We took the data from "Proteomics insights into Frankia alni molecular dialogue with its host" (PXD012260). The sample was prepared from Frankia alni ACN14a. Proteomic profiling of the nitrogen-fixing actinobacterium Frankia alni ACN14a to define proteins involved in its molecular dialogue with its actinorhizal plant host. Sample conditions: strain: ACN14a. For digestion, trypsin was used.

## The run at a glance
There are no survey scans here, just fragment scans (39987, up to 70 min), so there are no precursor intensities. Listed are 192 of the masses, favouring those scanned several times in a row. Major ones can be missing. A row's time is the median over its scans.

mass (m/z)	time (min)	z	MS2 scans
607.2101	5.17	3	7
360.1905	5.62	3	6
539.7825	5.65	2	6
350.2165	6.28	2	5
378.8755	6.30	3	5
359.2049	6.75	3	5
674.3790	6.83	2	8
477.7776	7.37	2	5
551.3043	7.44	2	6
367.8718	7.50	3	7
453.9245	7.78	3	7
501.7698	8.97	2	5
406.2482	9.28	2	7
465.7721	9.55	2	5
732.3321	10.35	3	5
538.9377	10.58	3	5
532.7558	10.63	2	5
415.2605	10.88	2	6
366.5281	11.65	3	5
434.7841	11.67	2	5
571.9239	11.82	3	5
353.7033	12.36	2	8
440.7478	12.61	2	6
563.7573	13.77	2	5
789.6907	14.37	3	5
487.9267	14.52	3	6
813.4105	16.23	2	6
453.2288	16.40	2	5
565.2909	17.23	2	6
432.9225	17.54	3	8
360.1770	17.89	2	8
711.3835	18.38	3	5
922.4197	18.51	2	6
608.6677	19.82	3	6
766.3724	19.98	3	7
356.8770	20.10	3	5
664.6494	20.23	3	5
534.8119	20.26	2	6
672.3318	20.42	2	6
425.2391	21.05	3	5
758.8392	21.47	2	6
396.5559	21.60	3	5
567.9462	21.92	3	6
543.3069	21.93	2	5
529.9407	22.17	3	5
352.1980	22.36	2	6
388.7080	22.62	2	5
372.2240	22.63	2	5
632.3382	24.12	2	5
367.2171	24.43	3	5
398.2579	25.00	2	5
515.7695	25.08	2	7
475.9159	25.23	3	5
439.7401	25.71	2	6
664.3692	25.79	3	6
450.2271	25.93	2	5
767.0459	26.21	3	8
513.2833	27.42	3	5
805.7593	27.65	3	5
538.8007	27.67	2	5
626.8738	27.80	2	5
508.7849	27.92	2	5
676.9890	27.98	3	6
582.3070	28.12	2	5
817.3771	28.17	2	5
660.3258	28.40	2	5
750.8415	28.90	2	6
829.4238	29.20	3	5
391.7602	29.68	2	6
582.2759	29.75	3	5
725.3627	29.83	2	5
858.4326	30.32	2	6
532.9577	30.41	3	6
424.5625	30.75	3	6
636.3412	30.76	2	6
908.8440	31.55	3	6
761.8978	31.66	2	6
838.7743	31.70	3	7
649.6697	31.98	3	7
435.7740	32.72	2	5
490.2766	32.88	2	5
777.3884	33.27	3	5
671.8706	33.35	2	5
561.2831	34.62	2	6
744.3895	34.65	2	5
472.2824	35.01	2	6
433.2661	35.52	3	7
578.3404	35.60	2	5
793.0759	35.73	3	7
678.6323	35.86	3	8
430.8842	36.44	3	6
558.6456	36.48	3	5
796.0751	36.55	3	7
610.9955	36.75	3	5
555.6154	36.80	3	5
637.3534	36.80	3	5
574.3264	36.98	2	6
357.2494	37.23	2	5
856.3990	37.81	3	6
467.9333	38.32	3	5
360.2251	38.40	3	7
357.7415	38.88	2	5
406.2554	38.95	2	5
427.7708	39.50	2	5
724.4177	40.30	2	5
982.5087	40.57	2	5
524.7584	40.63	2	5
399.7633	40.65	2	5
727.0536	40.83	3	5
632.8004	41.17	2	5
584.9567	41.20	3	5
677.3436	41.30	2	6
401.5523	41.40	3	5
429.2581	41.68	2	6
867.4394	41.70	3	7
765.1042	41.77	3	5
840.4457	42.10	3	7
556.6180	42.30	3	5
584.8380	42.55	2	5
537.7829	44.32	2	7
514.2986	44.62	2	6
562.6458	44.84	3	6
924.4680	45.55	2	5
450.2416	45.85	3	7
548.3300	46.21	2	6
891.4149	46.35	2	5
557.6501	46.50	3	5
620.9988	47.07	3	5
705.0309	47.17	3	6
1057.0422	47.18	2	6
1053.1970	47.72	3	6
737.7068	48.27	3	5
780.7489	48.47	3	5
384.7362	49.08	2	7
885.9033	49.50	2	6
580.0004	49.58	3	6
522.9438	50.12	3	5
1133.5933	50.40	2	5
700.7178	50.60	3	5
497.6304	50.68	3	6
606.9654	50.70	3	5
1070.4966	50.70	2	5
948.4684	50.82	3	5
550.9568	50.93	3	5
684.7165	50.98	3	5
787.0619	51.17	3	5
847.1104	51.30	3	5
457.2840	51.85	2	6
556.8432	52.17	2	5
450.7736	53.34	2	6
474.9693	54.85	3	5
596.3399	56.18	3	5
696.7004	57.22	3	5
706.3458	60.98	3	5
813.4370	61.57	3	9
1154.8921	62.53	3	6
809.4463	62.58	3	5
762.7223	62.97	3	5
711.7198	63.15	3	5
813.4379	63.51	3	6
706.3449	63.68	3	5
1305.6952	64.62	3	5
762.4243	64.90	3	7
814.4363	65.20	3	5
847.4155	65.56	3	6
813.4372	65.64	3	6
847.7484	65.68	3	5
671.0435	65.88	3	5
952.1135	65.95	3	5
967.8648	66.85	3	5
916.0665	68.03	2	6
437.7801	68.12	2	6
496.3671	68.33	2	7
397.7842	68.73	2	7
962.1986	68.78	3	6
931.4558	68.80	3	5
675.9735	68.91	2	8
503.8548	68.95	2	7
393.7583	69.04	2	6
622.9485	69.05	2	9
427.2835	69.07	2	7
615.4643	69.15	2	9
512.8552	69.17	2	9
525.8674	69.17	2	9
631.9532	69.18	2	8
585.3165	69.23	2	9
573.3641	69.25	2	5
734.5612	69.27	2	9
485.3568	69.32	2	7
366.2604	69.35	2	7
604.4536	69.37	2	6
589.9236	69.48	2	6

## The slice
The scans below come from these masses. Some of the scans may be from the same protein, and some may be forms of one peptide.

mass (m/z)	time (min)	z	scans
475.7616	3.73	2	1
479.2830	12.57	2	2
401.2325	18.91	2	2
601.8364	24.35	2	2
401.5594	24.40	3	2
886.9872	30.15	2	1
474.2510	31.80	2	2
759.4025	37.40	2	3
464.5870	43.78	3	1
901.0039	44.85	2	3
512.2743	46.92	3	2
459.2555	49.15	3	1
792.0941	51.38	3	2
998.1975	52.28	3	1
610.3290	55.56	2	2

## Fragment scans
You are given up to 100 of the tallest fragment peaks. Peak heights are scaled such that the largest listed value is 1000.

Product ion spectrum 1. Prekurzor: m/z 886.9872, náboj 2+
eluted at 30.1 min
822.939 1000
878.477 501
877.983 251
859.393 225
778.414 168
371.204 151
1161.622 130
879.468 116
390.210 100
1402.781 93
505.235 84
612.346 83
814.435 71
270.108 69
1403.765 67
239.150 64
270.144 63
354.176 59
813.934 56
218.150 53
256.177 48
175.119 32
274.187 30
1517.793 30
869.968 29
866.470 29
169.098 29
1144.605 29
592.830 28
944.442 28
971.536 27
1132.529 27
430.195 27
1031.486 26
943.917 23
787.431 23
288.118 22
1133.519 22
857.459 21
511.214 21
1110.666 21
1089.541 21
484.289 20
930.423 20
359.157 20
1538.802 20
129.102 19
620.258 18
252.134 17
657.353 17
Fragment ions: y1-H2O (129.102); y2 (218.150); b2-NH3 (239.150); b2 (256.177); b3-NH3 (354.176); b3 (371.204); b4 (484.289); b10^2 (592.830); b5 (612.346); b11^2 (657.353); b13^2 (778.414); b14^2 (813.934); b14^2 iso1 (814.435); prec-H2O^2 (877.983); prec-NH3^2 (878.477); b8 (971.536); y10-NH3 (1144.605); y10 (1161.622); y12 (1402.781); y13 (1517.793); b13-NH3 (1538.802)
Plausible peptides:
1) VRDLQPYVGRELEAK (prob. 99%)

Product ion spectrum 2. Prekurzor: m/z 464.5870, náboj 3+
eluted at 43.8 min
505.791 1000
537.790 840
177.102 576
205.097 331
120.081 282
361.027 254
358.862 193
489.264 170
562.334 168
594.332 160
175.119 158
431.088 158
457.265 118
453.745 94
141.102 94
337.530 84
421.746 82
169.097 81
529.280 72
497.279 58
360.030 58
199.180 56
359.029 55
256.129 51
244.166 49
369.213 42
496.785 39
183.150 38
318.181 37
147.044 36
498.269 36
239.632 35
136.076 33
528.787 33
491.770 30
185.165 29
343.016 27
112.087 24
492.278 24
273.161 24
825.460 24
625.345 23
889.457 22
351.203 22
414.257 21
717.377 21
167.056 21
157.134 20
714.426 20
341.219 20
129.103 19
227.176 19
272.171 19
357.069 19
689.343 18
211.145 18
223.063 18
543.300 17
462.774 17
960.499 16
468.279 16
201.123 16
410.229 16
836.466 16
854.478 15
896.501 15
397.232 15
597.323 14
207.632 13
Fragment ions: imm R-NH3 (112.087); imm F (120.081); int. PA-CO (141.102); int. PA (169.097); y1 (175.119); a2 (177.102); int. LP-CO (183.150); int. SL (201.123); b2 (205.097); y3-CH4SO^2 (207.632); int. LP (211.145); y3^2 (239.632); int. PAS (256.129); b3 (318.181); y9^3 (358.862); int. LPAS (369.213); y6^2 (410.229); y3-CH4SO (414.257); y7-CH4SO^2 (421.746); y7^2 (453.745); y8-CH4SO^2 (457.265); int. PASLV (468.279); y8^2 (489.264); y9-CH4SO^2 (505.791); y9-H2O^2 (528.787); y9-NH3^2 (529.280); y9^2 (537.790); y4-CH4SO (543.300); y10-CH4SO^2 (562.334); y10^2 (594.332); int. PASLVE (597.323); y5-NH3 (689.343); y7-NH3 (889.457); y8-NH3 (960.499)
Plausible peptides:
1) GFLPASLVEM[Oxidation]RR (prob. 99%)

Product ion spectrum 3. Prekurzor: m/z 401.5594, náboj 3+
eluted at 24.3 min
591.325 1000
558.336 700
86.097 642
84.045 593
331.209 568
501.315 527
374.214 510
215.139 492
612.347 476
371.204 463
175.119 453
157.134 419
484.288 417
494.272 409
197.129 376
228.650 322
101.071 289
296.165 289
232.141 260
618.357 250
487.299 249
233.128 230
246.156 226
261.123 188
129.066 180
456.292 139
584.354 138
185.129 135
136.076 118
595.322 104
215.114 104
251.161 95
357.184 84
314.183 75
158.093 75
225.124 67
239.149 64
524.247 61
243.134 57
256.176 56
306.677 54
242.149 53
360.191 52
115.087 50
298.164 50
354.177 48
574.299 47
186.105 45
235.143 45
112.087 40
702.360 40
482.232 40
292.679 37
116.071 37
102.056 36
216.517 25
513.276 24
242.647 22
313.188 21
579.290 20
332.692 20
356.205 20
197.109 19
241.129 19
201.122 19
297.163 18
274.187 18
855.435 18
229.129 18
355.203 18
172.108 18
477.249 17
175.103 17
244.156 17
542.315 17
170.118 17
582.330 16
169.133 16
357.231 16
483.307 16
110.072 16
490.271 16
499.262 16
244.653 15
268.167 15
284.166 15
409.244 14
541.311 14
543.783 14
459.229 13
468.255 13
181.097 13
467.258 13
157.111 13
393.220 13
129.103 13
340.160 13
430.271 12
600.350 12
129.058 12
Compared with scan 1, this peptide measures about 570.30 Da lighter. Recurring here: that scan's b2, b3, b4 and b5. Shifted by that mass: scan 1's y10 to 591.325 (y5 here).
Fragment ions: imm Q-NH3 (84.045); imm L/I (86.097); imm Q (101.071); imm R-NH3 (112.087); imm Y (136.076); y1-NH3 (158.093); y1 (175.119); b3^2 (186.105); y2-NH3 (215.114); y2 (232.141); int. PY-CO (233.128); b2-NH3 (239.149); int. LQ (242.149); b4^2 (242.647); b2 (256.176); int. PY (261.123); y5^2 (296.165); b5-NH3^2 (298.164); b5^2 (306.677); y3-NH3 (314.183); y3 (331.209); b3-NH3 (354.177); b6^2 (355.203); int. PYV (360.191); b3 (371.204); a4 (456.292); b4-NH3 (467.258); y4-NH3 (477.249); b4 (484.288); y4 (494.272); int. RDLQ (513.276); y9-NH3^2 (543.783); y5-NH3 (574.299); a5 (584.354); y5 (591.325); b5-NH3 (595.322); b5 (612.347); y6-NH3 (702.360); b7-NH3 (855.435)
Plausible peptides:
1) VRDLQPYVGR (prob. 99%)

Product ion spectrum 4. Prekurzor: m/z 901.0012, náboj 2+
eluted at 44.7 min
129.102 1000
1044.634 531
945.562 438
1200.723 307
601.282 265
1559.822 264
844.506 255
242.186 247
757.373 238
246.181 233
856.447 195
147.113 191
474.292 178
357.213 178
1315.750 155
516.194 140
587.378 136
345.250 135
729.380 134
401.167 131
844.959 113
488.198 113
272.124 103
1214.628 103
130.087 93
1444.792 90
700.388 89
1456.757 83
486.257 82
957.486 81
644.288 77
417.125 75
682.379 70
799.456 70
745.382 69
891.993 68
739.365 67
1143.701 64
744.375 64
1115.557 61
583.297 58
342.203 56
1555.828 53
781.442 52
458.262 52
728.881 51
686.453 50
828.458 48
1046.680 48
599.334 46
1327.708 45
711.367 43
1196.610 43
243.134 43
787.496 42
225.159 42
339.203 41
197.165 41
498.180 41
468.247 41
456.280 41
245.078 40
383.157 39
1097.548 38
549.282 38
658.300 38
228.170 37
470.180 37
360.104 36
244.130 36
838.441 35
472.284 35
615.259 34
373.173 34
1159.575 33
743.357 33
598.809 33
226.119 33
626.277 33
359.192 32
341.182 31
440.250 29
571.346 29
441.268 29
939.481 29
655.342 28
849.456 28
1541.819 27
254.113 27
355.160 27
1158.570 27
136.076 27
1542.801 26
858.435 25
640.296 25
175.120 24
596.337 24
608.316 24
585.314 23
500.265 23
Fragment ions: y1-H2O (129.102); y1-NH3 (130.087); y1 (147.113); b2-NH3 (225.159); y2-H2O (228.170); b2 (242.186); int. IE (243.134); int. KD (244.130); int. DE (245.078); y2 (246.181); int. DGV (272.124); b3-H2O (339.203); int. VIE (342.203); y3 (345.250); int. KDE-H2O (355.160); b3 (357.213); int. VTGT (359.192); int. DED (360.104); int. KDE (373.173); int. EDGV (401.167); int. DEDG (417.125); int. VIEV (441.268); y4-H2O (456.280); a4 (458.262); b4-H2O (468.247); y4 (474.292); b4 (486.257); int. KDED (488.198); b11-H2O^2 (549.282); y5 (587.378); b12-H2O^2 (598.809); b5 (601.282); b6-H2O (640.296); b6 (658.300); y6 (686.453); b14^2 (728.881); a7 (729.380); b7-H2O (739.365); b7 (757.373); y7 (787.496); b8-H2O (838.441); y8 (844.506); b8 (856.447); prec-H2O^2 (891.993); b9-H2O (939.481); y9 (945.562); b9 (957.486); y10 (1044.634); b11-H2O (1097.548); b11 (1115.557); y11 (1143.701); b12-H2O (1196.610); y12 (1200.723); b12 (1214.628); y13 (1315.750); b13 (1327.708); y14 (1444.792); b14 (1456.757); y15-H2O (1541.819); y15-NH3 (1542.801); b15 (1555.828); y15 (1559.822)
Plausible peptides:
1) LKDEDGVVTGTVIEVVK (prob. 99%)

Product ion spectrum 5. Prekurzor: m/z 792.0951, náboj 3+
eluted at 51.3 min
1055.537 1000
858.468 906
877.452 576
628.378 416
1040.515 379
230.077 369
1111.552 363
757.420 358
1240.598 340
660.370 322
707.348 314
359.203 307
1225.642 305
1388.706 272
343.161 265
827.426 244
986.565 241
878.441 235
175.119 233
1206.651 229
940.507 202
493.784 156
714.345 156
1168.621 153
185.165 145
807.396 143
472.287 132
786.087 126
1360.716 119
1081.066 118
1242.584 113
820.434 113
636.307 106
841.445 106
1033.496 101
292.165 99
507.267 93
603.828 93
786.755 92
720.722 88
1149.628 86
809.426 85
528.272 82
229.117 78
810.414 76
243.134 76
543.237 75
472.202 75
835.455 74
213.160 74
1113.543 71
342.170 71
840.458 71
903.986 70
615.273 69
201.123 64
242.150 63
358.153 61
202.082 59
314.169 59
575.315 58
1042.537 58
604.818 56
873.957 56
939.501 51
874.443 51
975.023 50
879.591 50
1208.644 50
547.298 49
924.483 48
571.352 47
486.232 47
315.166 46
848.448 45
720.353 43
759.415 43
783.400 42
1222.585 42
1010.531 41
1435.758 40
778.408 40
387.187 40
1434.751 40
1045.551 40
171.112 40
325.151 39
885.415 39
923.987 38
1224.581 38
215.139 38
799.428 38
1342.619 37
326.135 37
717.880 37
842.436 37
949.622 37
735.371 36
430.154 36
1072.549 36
Fragment ions: int. IG (171.112); y1 (175.119); int. VL-CO (185.165); int. EV-CO (201.123); int. VL (213.160); int. EV (229.117); int. YK (292.165); y3 (359.203); int. TEGV (387.187); y4 (472.287); b4 (486.232); y9^2 (493.784); b9^2 (528.272); y5 (571.352); y10^2 (575.315); y11^2 (603.828); b5 (615.273); y6 (628.378); y12^2 (660.370); b6 (714.345); y13^2 (717.880); y19^3 (720.722); y7 (757.420); prec-H2O^3 (786.087); a7 (799.428); b14^2 (809.426); b7 (827.426); y8-H2O (840.458); y8-NH3 (841.445); y8 (858.468); b15^2 (873.957); b8 (940.507); y9 (986.565); b9 (1055.537); y10 (1149.628); b10 (1168.621); y11 (1206.651); b11 (1225.642); a12 (1360.716); b12 (1388.706); y13 (1434.751); y13 iso1 (1435.758)
Plausible peptides:
1) VDRDEVLLDIGYKTEGVIPSR (prob. 99%)
Likely also present: NDIEAYGIAEFNAR/2 at m/z 791.88, with b2 (230.077); b3 (343.161); b4 (472.202); y4 (507.267); b5 (543.237); y5 (636.307); y6 (707.348); y7 (820.434); y8 (877.452); y9 (1040.515); y10 (1111.552); y11 (1240.598)

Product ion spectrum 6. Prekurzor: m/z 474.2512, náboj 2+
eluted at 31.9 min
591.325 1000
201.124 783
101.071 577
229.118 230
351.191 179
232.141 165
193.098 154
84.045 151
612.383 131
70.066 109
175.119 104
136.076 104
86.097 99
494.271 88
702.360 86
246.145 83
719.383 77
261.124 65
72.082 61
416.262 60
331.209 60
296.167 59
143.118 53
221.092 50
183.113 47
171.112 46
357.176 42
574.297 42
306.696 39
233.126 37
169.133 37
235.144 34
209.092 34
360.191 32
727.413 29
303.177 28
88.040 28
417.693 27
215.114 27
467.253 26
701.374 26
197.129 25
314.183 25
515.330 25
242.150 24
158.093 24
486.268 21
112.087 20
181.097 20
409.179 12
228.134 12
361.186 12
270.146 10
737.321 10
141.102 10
Relative to scan 3, this peptide measures about 255.17 Da lighter. Shared peaks include scan 3's y1, y2, y3, y4, y5 and y5^2. Moved by the same mass: scan 3's b4 to 229.118 (b2 here), b5 to 357.176 (b3 here).
Fragment ions: imm P (70.066); imm V (72.082); imm Q-NH3 (84.045); imm L/I (86.097); a1 (88.040); imm Q (101.071); imm R-NH3 (112.087); imm Y (136.076); y1-NH3 (158.093); y1 (175.119); a2 (201.124); y2-NH3 (215.114); b2 (229.118); y2 (232.141); int. PY-CO (233.126); int. LQ (242.150); int. PY (261.124); y5^2 (296.167); y3-NH3 (314.183); y3 (331.209); b3 (357.176); int. PYV (360.191); y4 (494.271); y5-NH3 (574.297); y5 (591.325); y6-NH3 (702.360); y6 (719.383)
Plausible peptides:
1) DLQPYVGR (prob. 99%)

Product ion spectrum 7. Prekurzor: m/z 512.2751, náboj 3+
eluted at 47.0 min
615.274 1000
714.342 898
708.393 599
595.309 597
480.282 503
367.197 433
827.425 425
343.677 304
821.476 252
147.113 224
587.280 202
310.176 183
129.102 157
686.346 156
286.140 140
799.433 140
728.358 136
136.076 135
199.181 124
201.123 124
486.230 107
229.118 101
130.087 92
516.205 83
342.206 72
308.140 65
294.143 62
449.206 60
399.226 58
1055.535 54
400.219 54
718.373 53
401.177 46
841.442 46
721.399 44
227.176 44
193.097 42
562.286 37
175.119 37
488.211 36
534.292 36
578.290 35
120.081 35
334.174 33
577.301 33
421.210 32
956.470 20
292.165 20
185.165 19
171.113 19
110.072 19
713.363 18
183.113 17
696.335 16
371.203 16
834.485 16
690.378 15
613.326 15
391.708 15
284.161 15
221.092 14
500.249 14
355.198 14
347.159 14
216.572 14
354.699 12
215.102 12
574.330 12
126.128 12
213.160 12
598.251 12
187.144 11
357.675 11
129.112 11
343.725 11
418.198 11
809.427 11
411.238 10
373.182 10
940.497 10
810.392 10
Against scan 5, the neutral mass is about 839.46 Da lighter. Recurring here: that scan's b4, b5, b6, b7 and b9. Moved by the same mass: that scan's y10 to 310.176 (y2 here), y11 to 367.197 (y3 here).
Fragment ions: y1-H2O (129.102); imm R (129.112); y1-NH3 (130.087); imm Y (136.076); y1 (147.113); int. IG (171.113); int. VL-CO (185.165); int. GY-CO (193.097); int. LL-CO (199.181); int. EV-CO (201.123); int. VL (213.160); b2 (215.102); int. GY (221.092); int. LL (227.176); int. EV (229.118); int. DIG (286.140); y2-H2O (292.165); b5^2 (308.140); y2 (310.176); int. IGY (334.174); y6^2 (354.699); b6^2 (357.675); y3 (367.197); b3 (371.203); int. LDIG (399.226); int. RDE (401.177); y7^2 (411.238); int. DIGY (449.206); y4 (480.282); b4 (486.230); int. RDEV (500.249); int. DRDE (516.205); y5-H2O (577.301); a5 (587.280); y5 (595.309); b5-NH3 (598.251); b11^2 (613.326); b5 (615.274); b12-NH3^2 (686.346); y6-H2O (690.378); b6-H2O (696.335); y6 (708.393); b6 (714.342); y12^2 (718.373); a7 (799.433); b7-NH3 (810.392); y7 (821.476); b7 (827.425); b9 (1055.535)
Plausible peptides:
1) VDRDEVLLDIGYK (prob. 99%)

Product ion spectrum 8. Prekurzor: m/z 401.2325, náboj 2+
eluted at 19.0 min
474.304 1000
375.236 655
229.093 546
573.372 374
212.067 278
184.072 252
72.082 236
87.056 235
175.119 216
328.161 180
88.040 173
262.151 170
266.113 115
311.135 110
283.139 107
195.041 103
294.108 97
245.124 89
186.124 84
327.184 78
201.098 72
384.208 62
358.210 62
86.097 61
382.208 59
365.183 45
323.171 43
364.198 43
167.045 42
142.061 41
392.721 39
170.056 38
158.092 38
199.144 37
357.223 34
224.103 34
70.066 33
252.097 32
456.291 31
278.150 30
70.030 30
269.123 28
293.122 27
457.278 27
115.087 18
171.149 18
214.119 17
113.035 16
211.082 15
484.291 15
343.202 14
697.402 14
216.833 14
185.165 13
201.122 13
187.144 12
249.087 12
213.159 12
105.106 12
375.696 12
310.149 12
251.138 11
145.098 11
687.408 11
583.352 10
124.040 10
Fragment ions: imm V (72.082); imm L/I (86.097); a1 (87.056); y1-NH3 (158.092); int. VV-CO (171.149); y1 (175.119); int. VL-CO (185.165); int. NV-CO (186.124); int. VV (199.144); a2 (201.098); int. LS (201.122); b2-H2O (211.082); b2-NH3 (212.067); int. VL (213.159); int. NV (214.119); b2 (229.093); y2-NH3 (245.124); y2 (262.151); b3-H2O (310.149); b3-NH3 (311.135); b3 (328.161); y3-H2O (357.223); y3-NH3 (358.210); y3 (375.236); prec-NH3^2 (392.721); y4-H2O (456.291); y4-NH3 (457.278); y4 (474.304); y5 (573.372); y6 (687.408)
Plausible peptides:
1) NNVVLSR (prob. 99%)

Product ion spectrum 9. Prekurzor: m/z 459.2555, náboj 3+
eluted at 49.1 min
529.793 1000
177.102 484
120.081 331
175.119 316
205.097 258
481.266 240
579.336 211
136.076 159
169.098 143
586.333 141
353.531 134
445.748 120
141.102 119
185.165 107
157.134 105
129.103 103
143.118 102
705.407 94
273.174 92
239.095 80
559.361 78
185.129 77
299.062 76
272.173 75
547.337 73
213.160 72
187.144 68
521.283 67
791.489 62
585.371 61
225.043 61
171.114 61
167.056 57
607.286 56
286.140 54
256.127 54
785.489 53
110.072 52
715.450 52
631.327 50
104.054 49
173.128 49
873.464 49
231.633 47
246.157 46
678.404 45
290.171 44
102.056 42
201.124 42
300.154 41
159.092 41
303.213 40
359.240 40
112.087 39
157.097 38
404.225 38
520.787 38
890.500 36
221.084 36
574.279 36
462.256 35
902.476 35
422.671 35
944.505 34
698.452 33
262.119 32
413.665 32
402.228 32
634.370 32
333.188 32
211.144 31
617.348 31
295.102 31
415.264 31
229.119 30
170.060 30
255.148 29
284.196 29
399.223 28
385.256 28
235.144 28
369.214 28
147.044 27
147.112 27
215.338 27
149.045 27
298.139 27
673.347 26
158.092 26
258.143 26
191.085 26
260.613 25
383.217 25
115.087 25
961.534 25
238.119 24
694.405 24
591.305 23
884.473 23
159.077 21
Against scan 2, the neutral mass is about 15.99 Da lighter. Shared peaks include scan 2's b2 and y1. Moved by the same mass, divided by the ion's charge: that scan's y3^2 to 231.633, y6^2 to 402.228, y7^2 to 445.748, y8^2 to 481.266, y9^2 to 529.793.
Fragment ions: imm E (102.056); imm M (104.054); imm R-NH3 (112.087); imm F (120.081); int. PA-CO (141.102); y1-NH3 (158.092); int. AS (159.077); int. PA (169.098); int. SL-CO (173.128); y1 (175.119); a2 (177.102); int. LV-CO (185.165); int. SL (201.124); b2 (205.097); int. LP (211.144); int. LV (213.160); int. VE (229.119); y3^2 (231.633); y9^3 (353.531); int. LPAS (369.214); y6^2 (402.228); y7^2 (445.748); y3 (462.256); y8^2 (481.266); y9-H2O^2 (520.787); y9-NH3^2 (521.283); y9^2 (529.793); y4-NH3 (574.279); y10^2 (586.333); y4 (591.305); y5-NH3 (673.347); y7-NH3 (873.464); y7 (890.500); y8-NH3 (944.505); y8 (961.534)
Plausible peptides:
1) GFLPASLVEMRR (prob. 99%)

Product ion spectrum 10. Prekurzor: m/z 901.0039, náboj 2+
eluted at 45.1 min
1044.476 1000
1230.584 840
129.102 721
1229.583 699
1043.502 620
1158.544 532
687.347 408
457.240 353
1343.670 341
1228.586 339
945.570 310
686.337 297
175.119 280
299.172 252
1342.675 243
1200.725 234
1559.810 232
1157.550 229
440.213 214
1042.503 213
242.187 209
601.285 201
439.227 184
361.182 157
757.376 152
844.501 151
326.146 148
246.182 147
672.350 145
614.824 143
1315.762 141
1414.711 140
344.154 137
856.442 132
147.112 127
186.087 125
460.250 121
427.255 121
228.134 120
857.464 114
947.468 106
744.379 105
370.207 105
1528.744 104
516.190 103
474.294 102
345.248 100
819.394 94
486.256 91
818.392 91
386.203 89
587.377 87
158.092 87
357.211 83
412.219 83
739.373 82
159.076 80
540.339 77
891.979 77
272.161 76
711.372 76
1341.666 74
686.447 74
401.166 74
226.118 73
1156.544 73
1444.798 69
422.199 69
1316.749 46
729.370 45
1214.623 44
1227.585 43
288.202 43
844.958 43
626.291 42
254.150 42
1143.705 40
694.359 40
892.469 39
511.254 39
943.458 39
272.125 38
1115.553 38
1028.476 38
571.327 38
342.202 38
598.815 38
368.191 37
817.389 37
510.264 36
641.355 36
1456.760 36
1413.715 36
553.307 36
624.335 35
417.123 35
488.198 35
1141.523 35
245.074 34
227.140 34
The same precursor as scan 4 and at about the same time. The peaks in common include scan 4's y6, y8, y9, y11, y12, y13, y14 and y15.
Fragment ions: y1-H2O (129.102); y1 (147.112); b2 (242.187); y2 (246.182); int. DGV (272.125); int. VIE (342.202); y3 (345.248); b3 (357.211); int. EDGV (401.166); int. DEDG (417.123); y4 (474.294); b4 (486.256); int. KDED (488.198); y5 (587.377); b12-H2O^2 (598.815); b5 (601.285); y6 (686.447); b7-H2O (739.373); b7 (757.376); y8 (844.501); b8 (856.442); y9 (945.570); b11 (1115.553); y11 (1143.705); y12 (1200.725); b12 (1214.623); y13 (1315.762); y14 (1444.798); b14 (1456.760); y15 (1559.810)
Plausible peptides:
1) LKDEDGVVTGTVIEVVK (prob. 99%)

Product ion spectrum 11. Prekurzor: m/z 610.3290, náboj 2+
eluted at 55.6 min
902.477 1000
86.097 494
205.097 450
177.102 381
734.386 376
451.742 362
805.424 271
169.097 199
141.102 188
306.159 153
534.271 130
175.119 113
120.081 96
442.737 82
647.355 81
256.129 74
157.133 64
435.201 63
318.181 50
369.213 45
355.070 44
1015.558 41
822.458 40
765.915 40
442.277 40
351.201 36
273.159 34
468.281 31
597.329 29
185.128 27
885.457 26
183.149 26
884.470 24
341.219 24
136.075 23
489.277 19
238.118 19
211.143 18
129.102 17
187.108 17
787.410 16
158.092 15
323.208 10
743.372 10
Against scan 9, this peptide measures about 156.10 Da lighter. Shared peaks include scan 9's b2 and y1. Moved by the same mass, divided by the ion's charge: that scan's y3 to 306.159 (y2 here), y4 to 435.201 (y3 here), y7 to 734.386 (y6 here), y8 to 805.424 (y7 here), y9^2 to 451.742 (y8^2 here).
Fragment ions: imm L/I (86.097); imm F (120.081); int. PA-CO (141.102); y1-NH3 (158.092); int. PA (169.097); y1 (175.119); a2 (177.102); int. LP-CO (183.149); b2 (205.097); int. LP (211.143); int. PAS-H2O (238.118); int. PAS (256.129); y2 (306.159); b3 (318.181); int. LPAS (369.213); y3 (435.201); y8-H2O^2 (442.737); y8^2 (451.742); int. PASLV (468.281); y4 (534.271); y5 (647.355); y6 (734.386); y7-H2O (787.410); y7 (805.424); y8-H2O (884.470); y8-NH3 (885.457); y8 (902.477); y9 (1015.558)
Plausible peptides:
1) GFLPASLVEMR (prob. 99%)

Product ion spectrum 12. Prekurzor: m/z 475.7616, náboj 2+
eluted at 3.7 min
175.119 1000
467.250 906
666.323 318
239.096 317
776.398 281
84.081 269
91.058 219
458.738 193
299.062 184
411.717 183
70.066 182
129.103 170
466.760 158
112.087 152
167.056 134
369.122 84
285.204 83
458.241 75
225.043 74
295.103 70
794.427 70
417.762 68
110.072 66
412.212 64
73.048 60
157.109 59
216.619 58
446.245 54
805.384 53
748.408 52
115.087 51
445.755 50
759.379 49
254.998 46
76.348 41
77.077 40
Fragment ions: imm K-NH3 (84.081); imm R-NH3 (112.087); y1-H2O (157.109); y1 (175.119); b2 (285.204); y6^2 (411.717); prec-H2O^2 (466.760); prec-NH3^2 (467.250); y5 (666.323); b6-NH3 (759.379)
Plausible peptides:
1) KRAQYER (prob. 90%)

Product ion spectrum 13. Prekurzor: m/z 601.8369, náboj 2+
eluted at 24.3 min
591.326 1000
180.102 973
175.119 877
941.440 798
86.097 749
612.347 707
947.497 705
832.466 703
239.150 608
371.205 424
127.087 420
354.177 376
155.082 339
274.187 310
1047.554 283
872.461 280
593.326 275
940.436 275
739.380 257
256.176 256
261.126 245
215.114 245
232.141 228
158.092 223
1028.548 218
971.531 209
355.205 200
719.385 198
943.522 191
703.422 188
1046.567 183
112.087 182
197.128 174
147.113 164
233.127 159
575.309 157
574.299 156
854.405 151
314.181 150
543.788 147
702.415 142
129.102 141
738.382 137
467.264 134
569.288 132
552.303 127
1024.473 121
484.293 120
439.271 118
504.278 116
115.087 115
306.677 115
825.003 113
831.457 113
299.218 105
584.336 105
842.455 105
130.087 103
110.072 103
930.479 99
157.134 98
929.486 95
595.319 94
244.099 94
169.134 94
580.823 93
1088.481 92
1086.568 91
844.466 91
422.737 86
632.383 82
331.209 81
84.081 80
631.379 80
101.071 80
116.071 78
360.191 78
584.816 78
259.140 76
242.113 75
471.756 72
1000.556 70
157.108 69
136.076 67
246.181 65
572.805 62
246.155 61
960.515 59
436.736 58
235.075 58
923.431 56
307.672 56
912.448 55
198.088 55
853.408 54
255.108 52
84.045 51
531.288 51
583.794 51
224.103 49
Same neutral mass as scan 3, at another charge and at about the same time. Recurring here: scan 3's b4, b5, b5^2, b6^2, y1, y2, y3 and y5.
Fragment ions: imm Q-NH3 (84.045); imm L/I (86.097); imm Q (101.071); imm R-NH3 (112.087); imm Y (136.076); y1-H2O (157.108); y1-NH3 (158.092); y1 (175.119); y2-NH3 (215.114); y2 (232.141); int. PY-CO (233.127); b2-NH3 (239.150); b2 (256.176); int. PY (261.126); b5^2 (306.677); y3-NH3 (314.181); y3 (331.209); b3-NH3 (354.177); b6^2 (355.205); y6^2 (360.191); b3 (371.205); b7^2 (436.736); b4-NH3 (467.264); b4 (484.293); y9-NH3^2 (543.788); y9^2 (552.303); y5-NH3 (574.299); y5 (591.326); prec-NH3^2 (593.326); b5-NH3 (595.319); b5 (612.347); y6 (719.385); y7 (832.466); a7 (844.466); b7 (872.461); y8-H2O (929.486); y8-NH3 (930.479); y8 (947.497); b8 (971.531); a9 (1000.556); b9 (1028.548); y9-NH3 (1086.568)
Plausible peptides:
1) VRDLQPYVGR (prob. 99%)
Likely also present: GPSQEAANSLVK/2 at m/z 600.81, with y1 (147.113); b2 (155.082); b3 (242.113); y2 (246.181); y6 (631.379); y7 (702.415); y8 (831.457)

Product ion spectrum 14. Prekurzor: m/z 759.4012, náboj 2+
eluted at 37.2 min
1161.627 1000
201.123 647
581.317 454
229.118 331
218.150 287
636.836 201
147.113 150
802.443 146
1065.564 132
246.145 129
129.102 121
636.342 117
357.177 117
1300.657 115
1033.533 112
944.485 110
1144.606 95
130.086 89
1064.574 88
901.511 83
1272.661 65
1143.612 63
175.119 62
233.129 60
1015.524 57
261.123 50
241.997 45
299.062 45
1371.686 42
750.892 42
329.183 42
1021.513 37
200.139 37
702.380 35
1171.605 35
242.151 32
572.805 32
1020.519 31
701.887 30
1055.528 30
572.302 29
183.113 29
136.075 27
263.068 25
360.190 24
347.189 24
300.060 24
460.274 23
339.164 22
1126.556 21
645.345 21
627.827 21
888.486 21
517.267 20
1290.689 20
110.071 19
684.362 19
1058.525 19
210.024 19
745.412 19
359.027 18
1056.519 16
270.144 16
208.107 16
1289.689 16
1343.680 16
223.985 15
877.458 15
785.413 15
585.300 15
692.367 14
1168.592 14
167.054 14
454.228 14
Relative to scan 1, the neutral mass is about 255.17 Da lighter. Shared peaks include scan 1's y2 and y10. Shifted by that mass: scan 1's b4 to 229.118 (b2 here), b5 to 357.177 (b3 here).
Fragment ions: y1-H2O (129.102); y1-NH3 (130.086); imm Y (136.075); y1 (147.113); y2-H2O (200.139); a2 (201.123); y2 (218.150); b2 (229.118); int. PY-CO (233.129); int. LQ (242.151); int. PY (261.123); a3 (329.183); b3-H2O (339.164); y3 (347.189); b3 (357.177); int. PYV (360.190); b4 (454.228); y4 (460.274); y10-NH3^2 (572.805); y10^2 (581.317); y11-H2O^2 (636.342); y11-NH3^2 (636.836); y11^2 (645.345); y12^2 (701.887); prec-NH3^2 (750.892); y7-NH3 (785.413); y7 (802.443); y8 (901.511); b9 (1058.525); y9 (1064.574); y10-H2O (1143.612); y10-NH3 (1144.606); y10 (1161.627); b10 (1171.605); y11-NH3 (1272.661); y11 (1289.689); y11 iso1 (1290.689); b11 (1300.657); b12 (1371.686)
Plausible peptides:
1) DLQPYVGRELEAK (prob. 99%)

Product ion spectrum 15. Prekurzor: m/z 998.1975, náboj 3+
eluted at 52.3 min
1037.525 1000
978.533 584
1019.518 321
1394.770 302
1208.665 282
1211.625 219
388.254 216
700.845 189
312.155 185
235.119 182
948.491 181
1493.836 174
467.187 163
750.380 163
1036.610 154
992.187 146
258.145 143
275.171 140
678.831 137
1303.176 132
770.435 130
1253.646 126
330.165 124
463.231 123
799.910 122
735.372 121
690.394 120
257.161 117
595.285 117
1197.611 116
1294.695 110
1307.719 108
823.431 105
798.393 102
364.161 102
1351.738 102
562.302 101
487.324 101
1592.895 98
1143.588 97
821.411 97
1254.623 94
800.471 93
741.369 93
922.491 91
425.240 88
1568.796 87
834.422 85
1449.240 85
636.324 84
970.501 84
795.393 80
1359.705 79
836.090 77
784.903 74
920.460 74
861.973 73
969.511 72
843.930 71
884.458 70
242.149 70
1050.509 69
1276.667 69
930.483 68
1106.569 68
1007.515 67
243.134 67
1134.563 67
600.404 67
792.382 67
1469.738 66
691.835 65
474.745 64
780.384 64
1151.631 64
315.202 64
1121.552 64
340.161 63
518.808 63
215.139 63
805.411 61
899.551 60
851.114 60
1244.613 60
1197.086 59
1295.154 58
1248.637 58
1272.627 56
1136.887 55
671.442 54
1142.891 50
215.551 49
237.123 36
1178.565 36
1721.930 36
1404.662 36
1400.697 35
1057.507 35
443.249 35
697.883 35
Fragment ions: a2 (215.139); int. PH (235.119); int. LQ (242.149); b2 (243.134); y2-H2O (257.161); y2-NH3 (258.145); y2 (275.171); b3-H2O (312.155); b3 (330.165); int. PHE (364.161); y3 (388.254); b4-H2O (425.240); b4 (443.249); int. PHEV (463.231); int. HDVD (467.187); y4 (487.324); y9^2 (518.808); int. PHEVV (562.302); y5 (600.404); b11^2 (636.324); y6 (671.442); b6-H2O (690.394); b12-H2O^2 (691.835); y13^2 (697.883); b12^2 (700.845); b13-H2O^2 (741.369); b13^2 (750.380); b14^2 (799.910); b7-H2O (805.411); b7 (823.431); b15-H2O^2 (834.422); b16-NH3^2 (884.458); y8 (899.551); b8 (922.491); y18-H2O^2 (969.511); y18^2 (978.533); prec-H2O^3 (992.187); b9-H2O (1019.518); y9 (1036.610); b9 (1037.525); b10 (1134.563); y10 (1151.631); b22^2 (1197.086); y11 (1208.665); y22^2 (1211.625); b23-H2O^2 (1244.613); b23^2 (1253.646); b11-NH3 (1254.623); b24^2 (1303.176); y12 (1307.719); b25^2 (1359.705); y13 (1394.770); b12 (1400.697); y14 (1493.836); y15 (1592.895); y16 (1721.930)
Plausible peptides:
1) ELSIKHDVDPHEVVSVGDHVEALVLQK (prob. 99%)

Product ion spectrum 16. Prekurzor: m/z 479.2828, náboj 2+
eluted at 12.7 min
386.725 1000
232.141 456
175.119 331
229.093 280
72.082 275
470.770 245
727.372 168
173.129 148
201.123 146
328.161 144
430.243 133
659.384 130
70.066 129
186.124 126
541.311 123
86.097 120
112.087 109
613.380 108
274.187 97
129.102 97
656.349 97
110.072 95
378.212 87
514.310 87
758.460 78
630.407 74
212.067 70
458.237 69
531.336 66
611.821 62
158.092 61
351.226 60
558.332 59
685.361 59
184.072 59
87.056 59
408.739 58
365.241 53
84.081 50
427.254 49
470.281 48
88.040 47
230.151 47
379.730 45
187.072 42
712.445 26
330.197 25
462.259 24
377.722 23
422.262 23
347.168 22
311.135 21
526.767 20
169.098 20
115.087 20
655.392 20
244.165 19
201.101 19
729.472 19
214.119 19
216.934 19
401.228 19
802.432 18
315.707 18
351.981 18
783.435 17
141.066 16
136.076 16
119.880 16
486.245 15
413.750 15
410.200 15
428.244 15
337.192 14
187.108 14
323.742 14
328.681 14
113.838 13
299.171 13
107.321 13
Relative to scan 8, this peptide measures about 156.10 Da heavier. Recurring here: that scan's b2, b3 and y1. Moved by the same mass: scan 8's y3 to 531.336 (y4 here), y4 to 630.407 (y5 here), y5 to 729.472 (y6 here).
Fragment ions: imm V (72.082); imm L/I (86.097); a1 (87.056); imm R-NH3 (112.087); y1-NH3 (158.092); y1 (175.119); a2 (201.101); b2-NH3 (212.067); b2 (229.093); b3-NH3 (311.135); y5^2 (315.707); b3 (328.161); y6^2 (365.241); y3-NH3 (401.228); b4-NH3 (410.200); y7-NH3^2 (413.750); y7^2 (422.262); prec-H2O^2 (470.281); prec-NH3^2 (470.770); y4-NH3 (514.310); y4 (531.336); y5-NH3 (613.380); y5 (630.407); y6-NH3 (712.445); y6 (729.472)
Plausible peptides:
1) NNVVLSRR (prob. 99%)

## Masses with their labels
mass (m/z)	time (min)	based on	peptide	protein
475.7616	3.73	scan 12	KRAQYER	rpsA
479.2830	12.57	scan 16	NNVVLSRR	rpsA
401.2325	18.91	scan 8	NNVVLSR	rpsA
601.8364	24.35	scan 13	VRDLQPYVGR	rpsA
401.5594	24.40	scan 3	VRDLQPYVGR	rpsA
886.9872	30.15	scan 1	VRDLQPYVGRELEAK	rpsA
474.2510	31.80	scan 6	DLQPYVGR	rpsA
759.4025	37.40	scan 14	DLQPYVGRELEAK	rpsA
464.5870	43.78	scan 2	GFLPASLVEM[Oxidation]RR	rpsA
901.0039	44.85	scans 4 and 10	LKDEDGVVTGTVIEVVK	rpsA
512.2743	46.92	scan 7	VDRDEVLLDIGYK	rpsA
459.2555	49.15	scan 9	GFLPASLVEMRR	rpsA
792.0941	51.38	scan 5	VDRDEVLLDIGYKTEGVIPSR	rpsA
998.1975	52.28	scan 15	ELSIKHDVDPHEVVSVGDHVEALVLQK	rpsA
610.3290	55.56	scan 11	GFLPASLVEMR	rpsA

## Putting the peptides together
- Scans 1, 2, 3, 4, 5, 6, 7, 8, 9, 10, 11, 12, 13, 14, 15 and 16: 13 peptides of Small ribosomal subunit protein bS1 (rpsA, Q0RPU6). These scans cover residues 84-131, 143-149, 157-173, 184-210 and 219-226 of its 518 residues.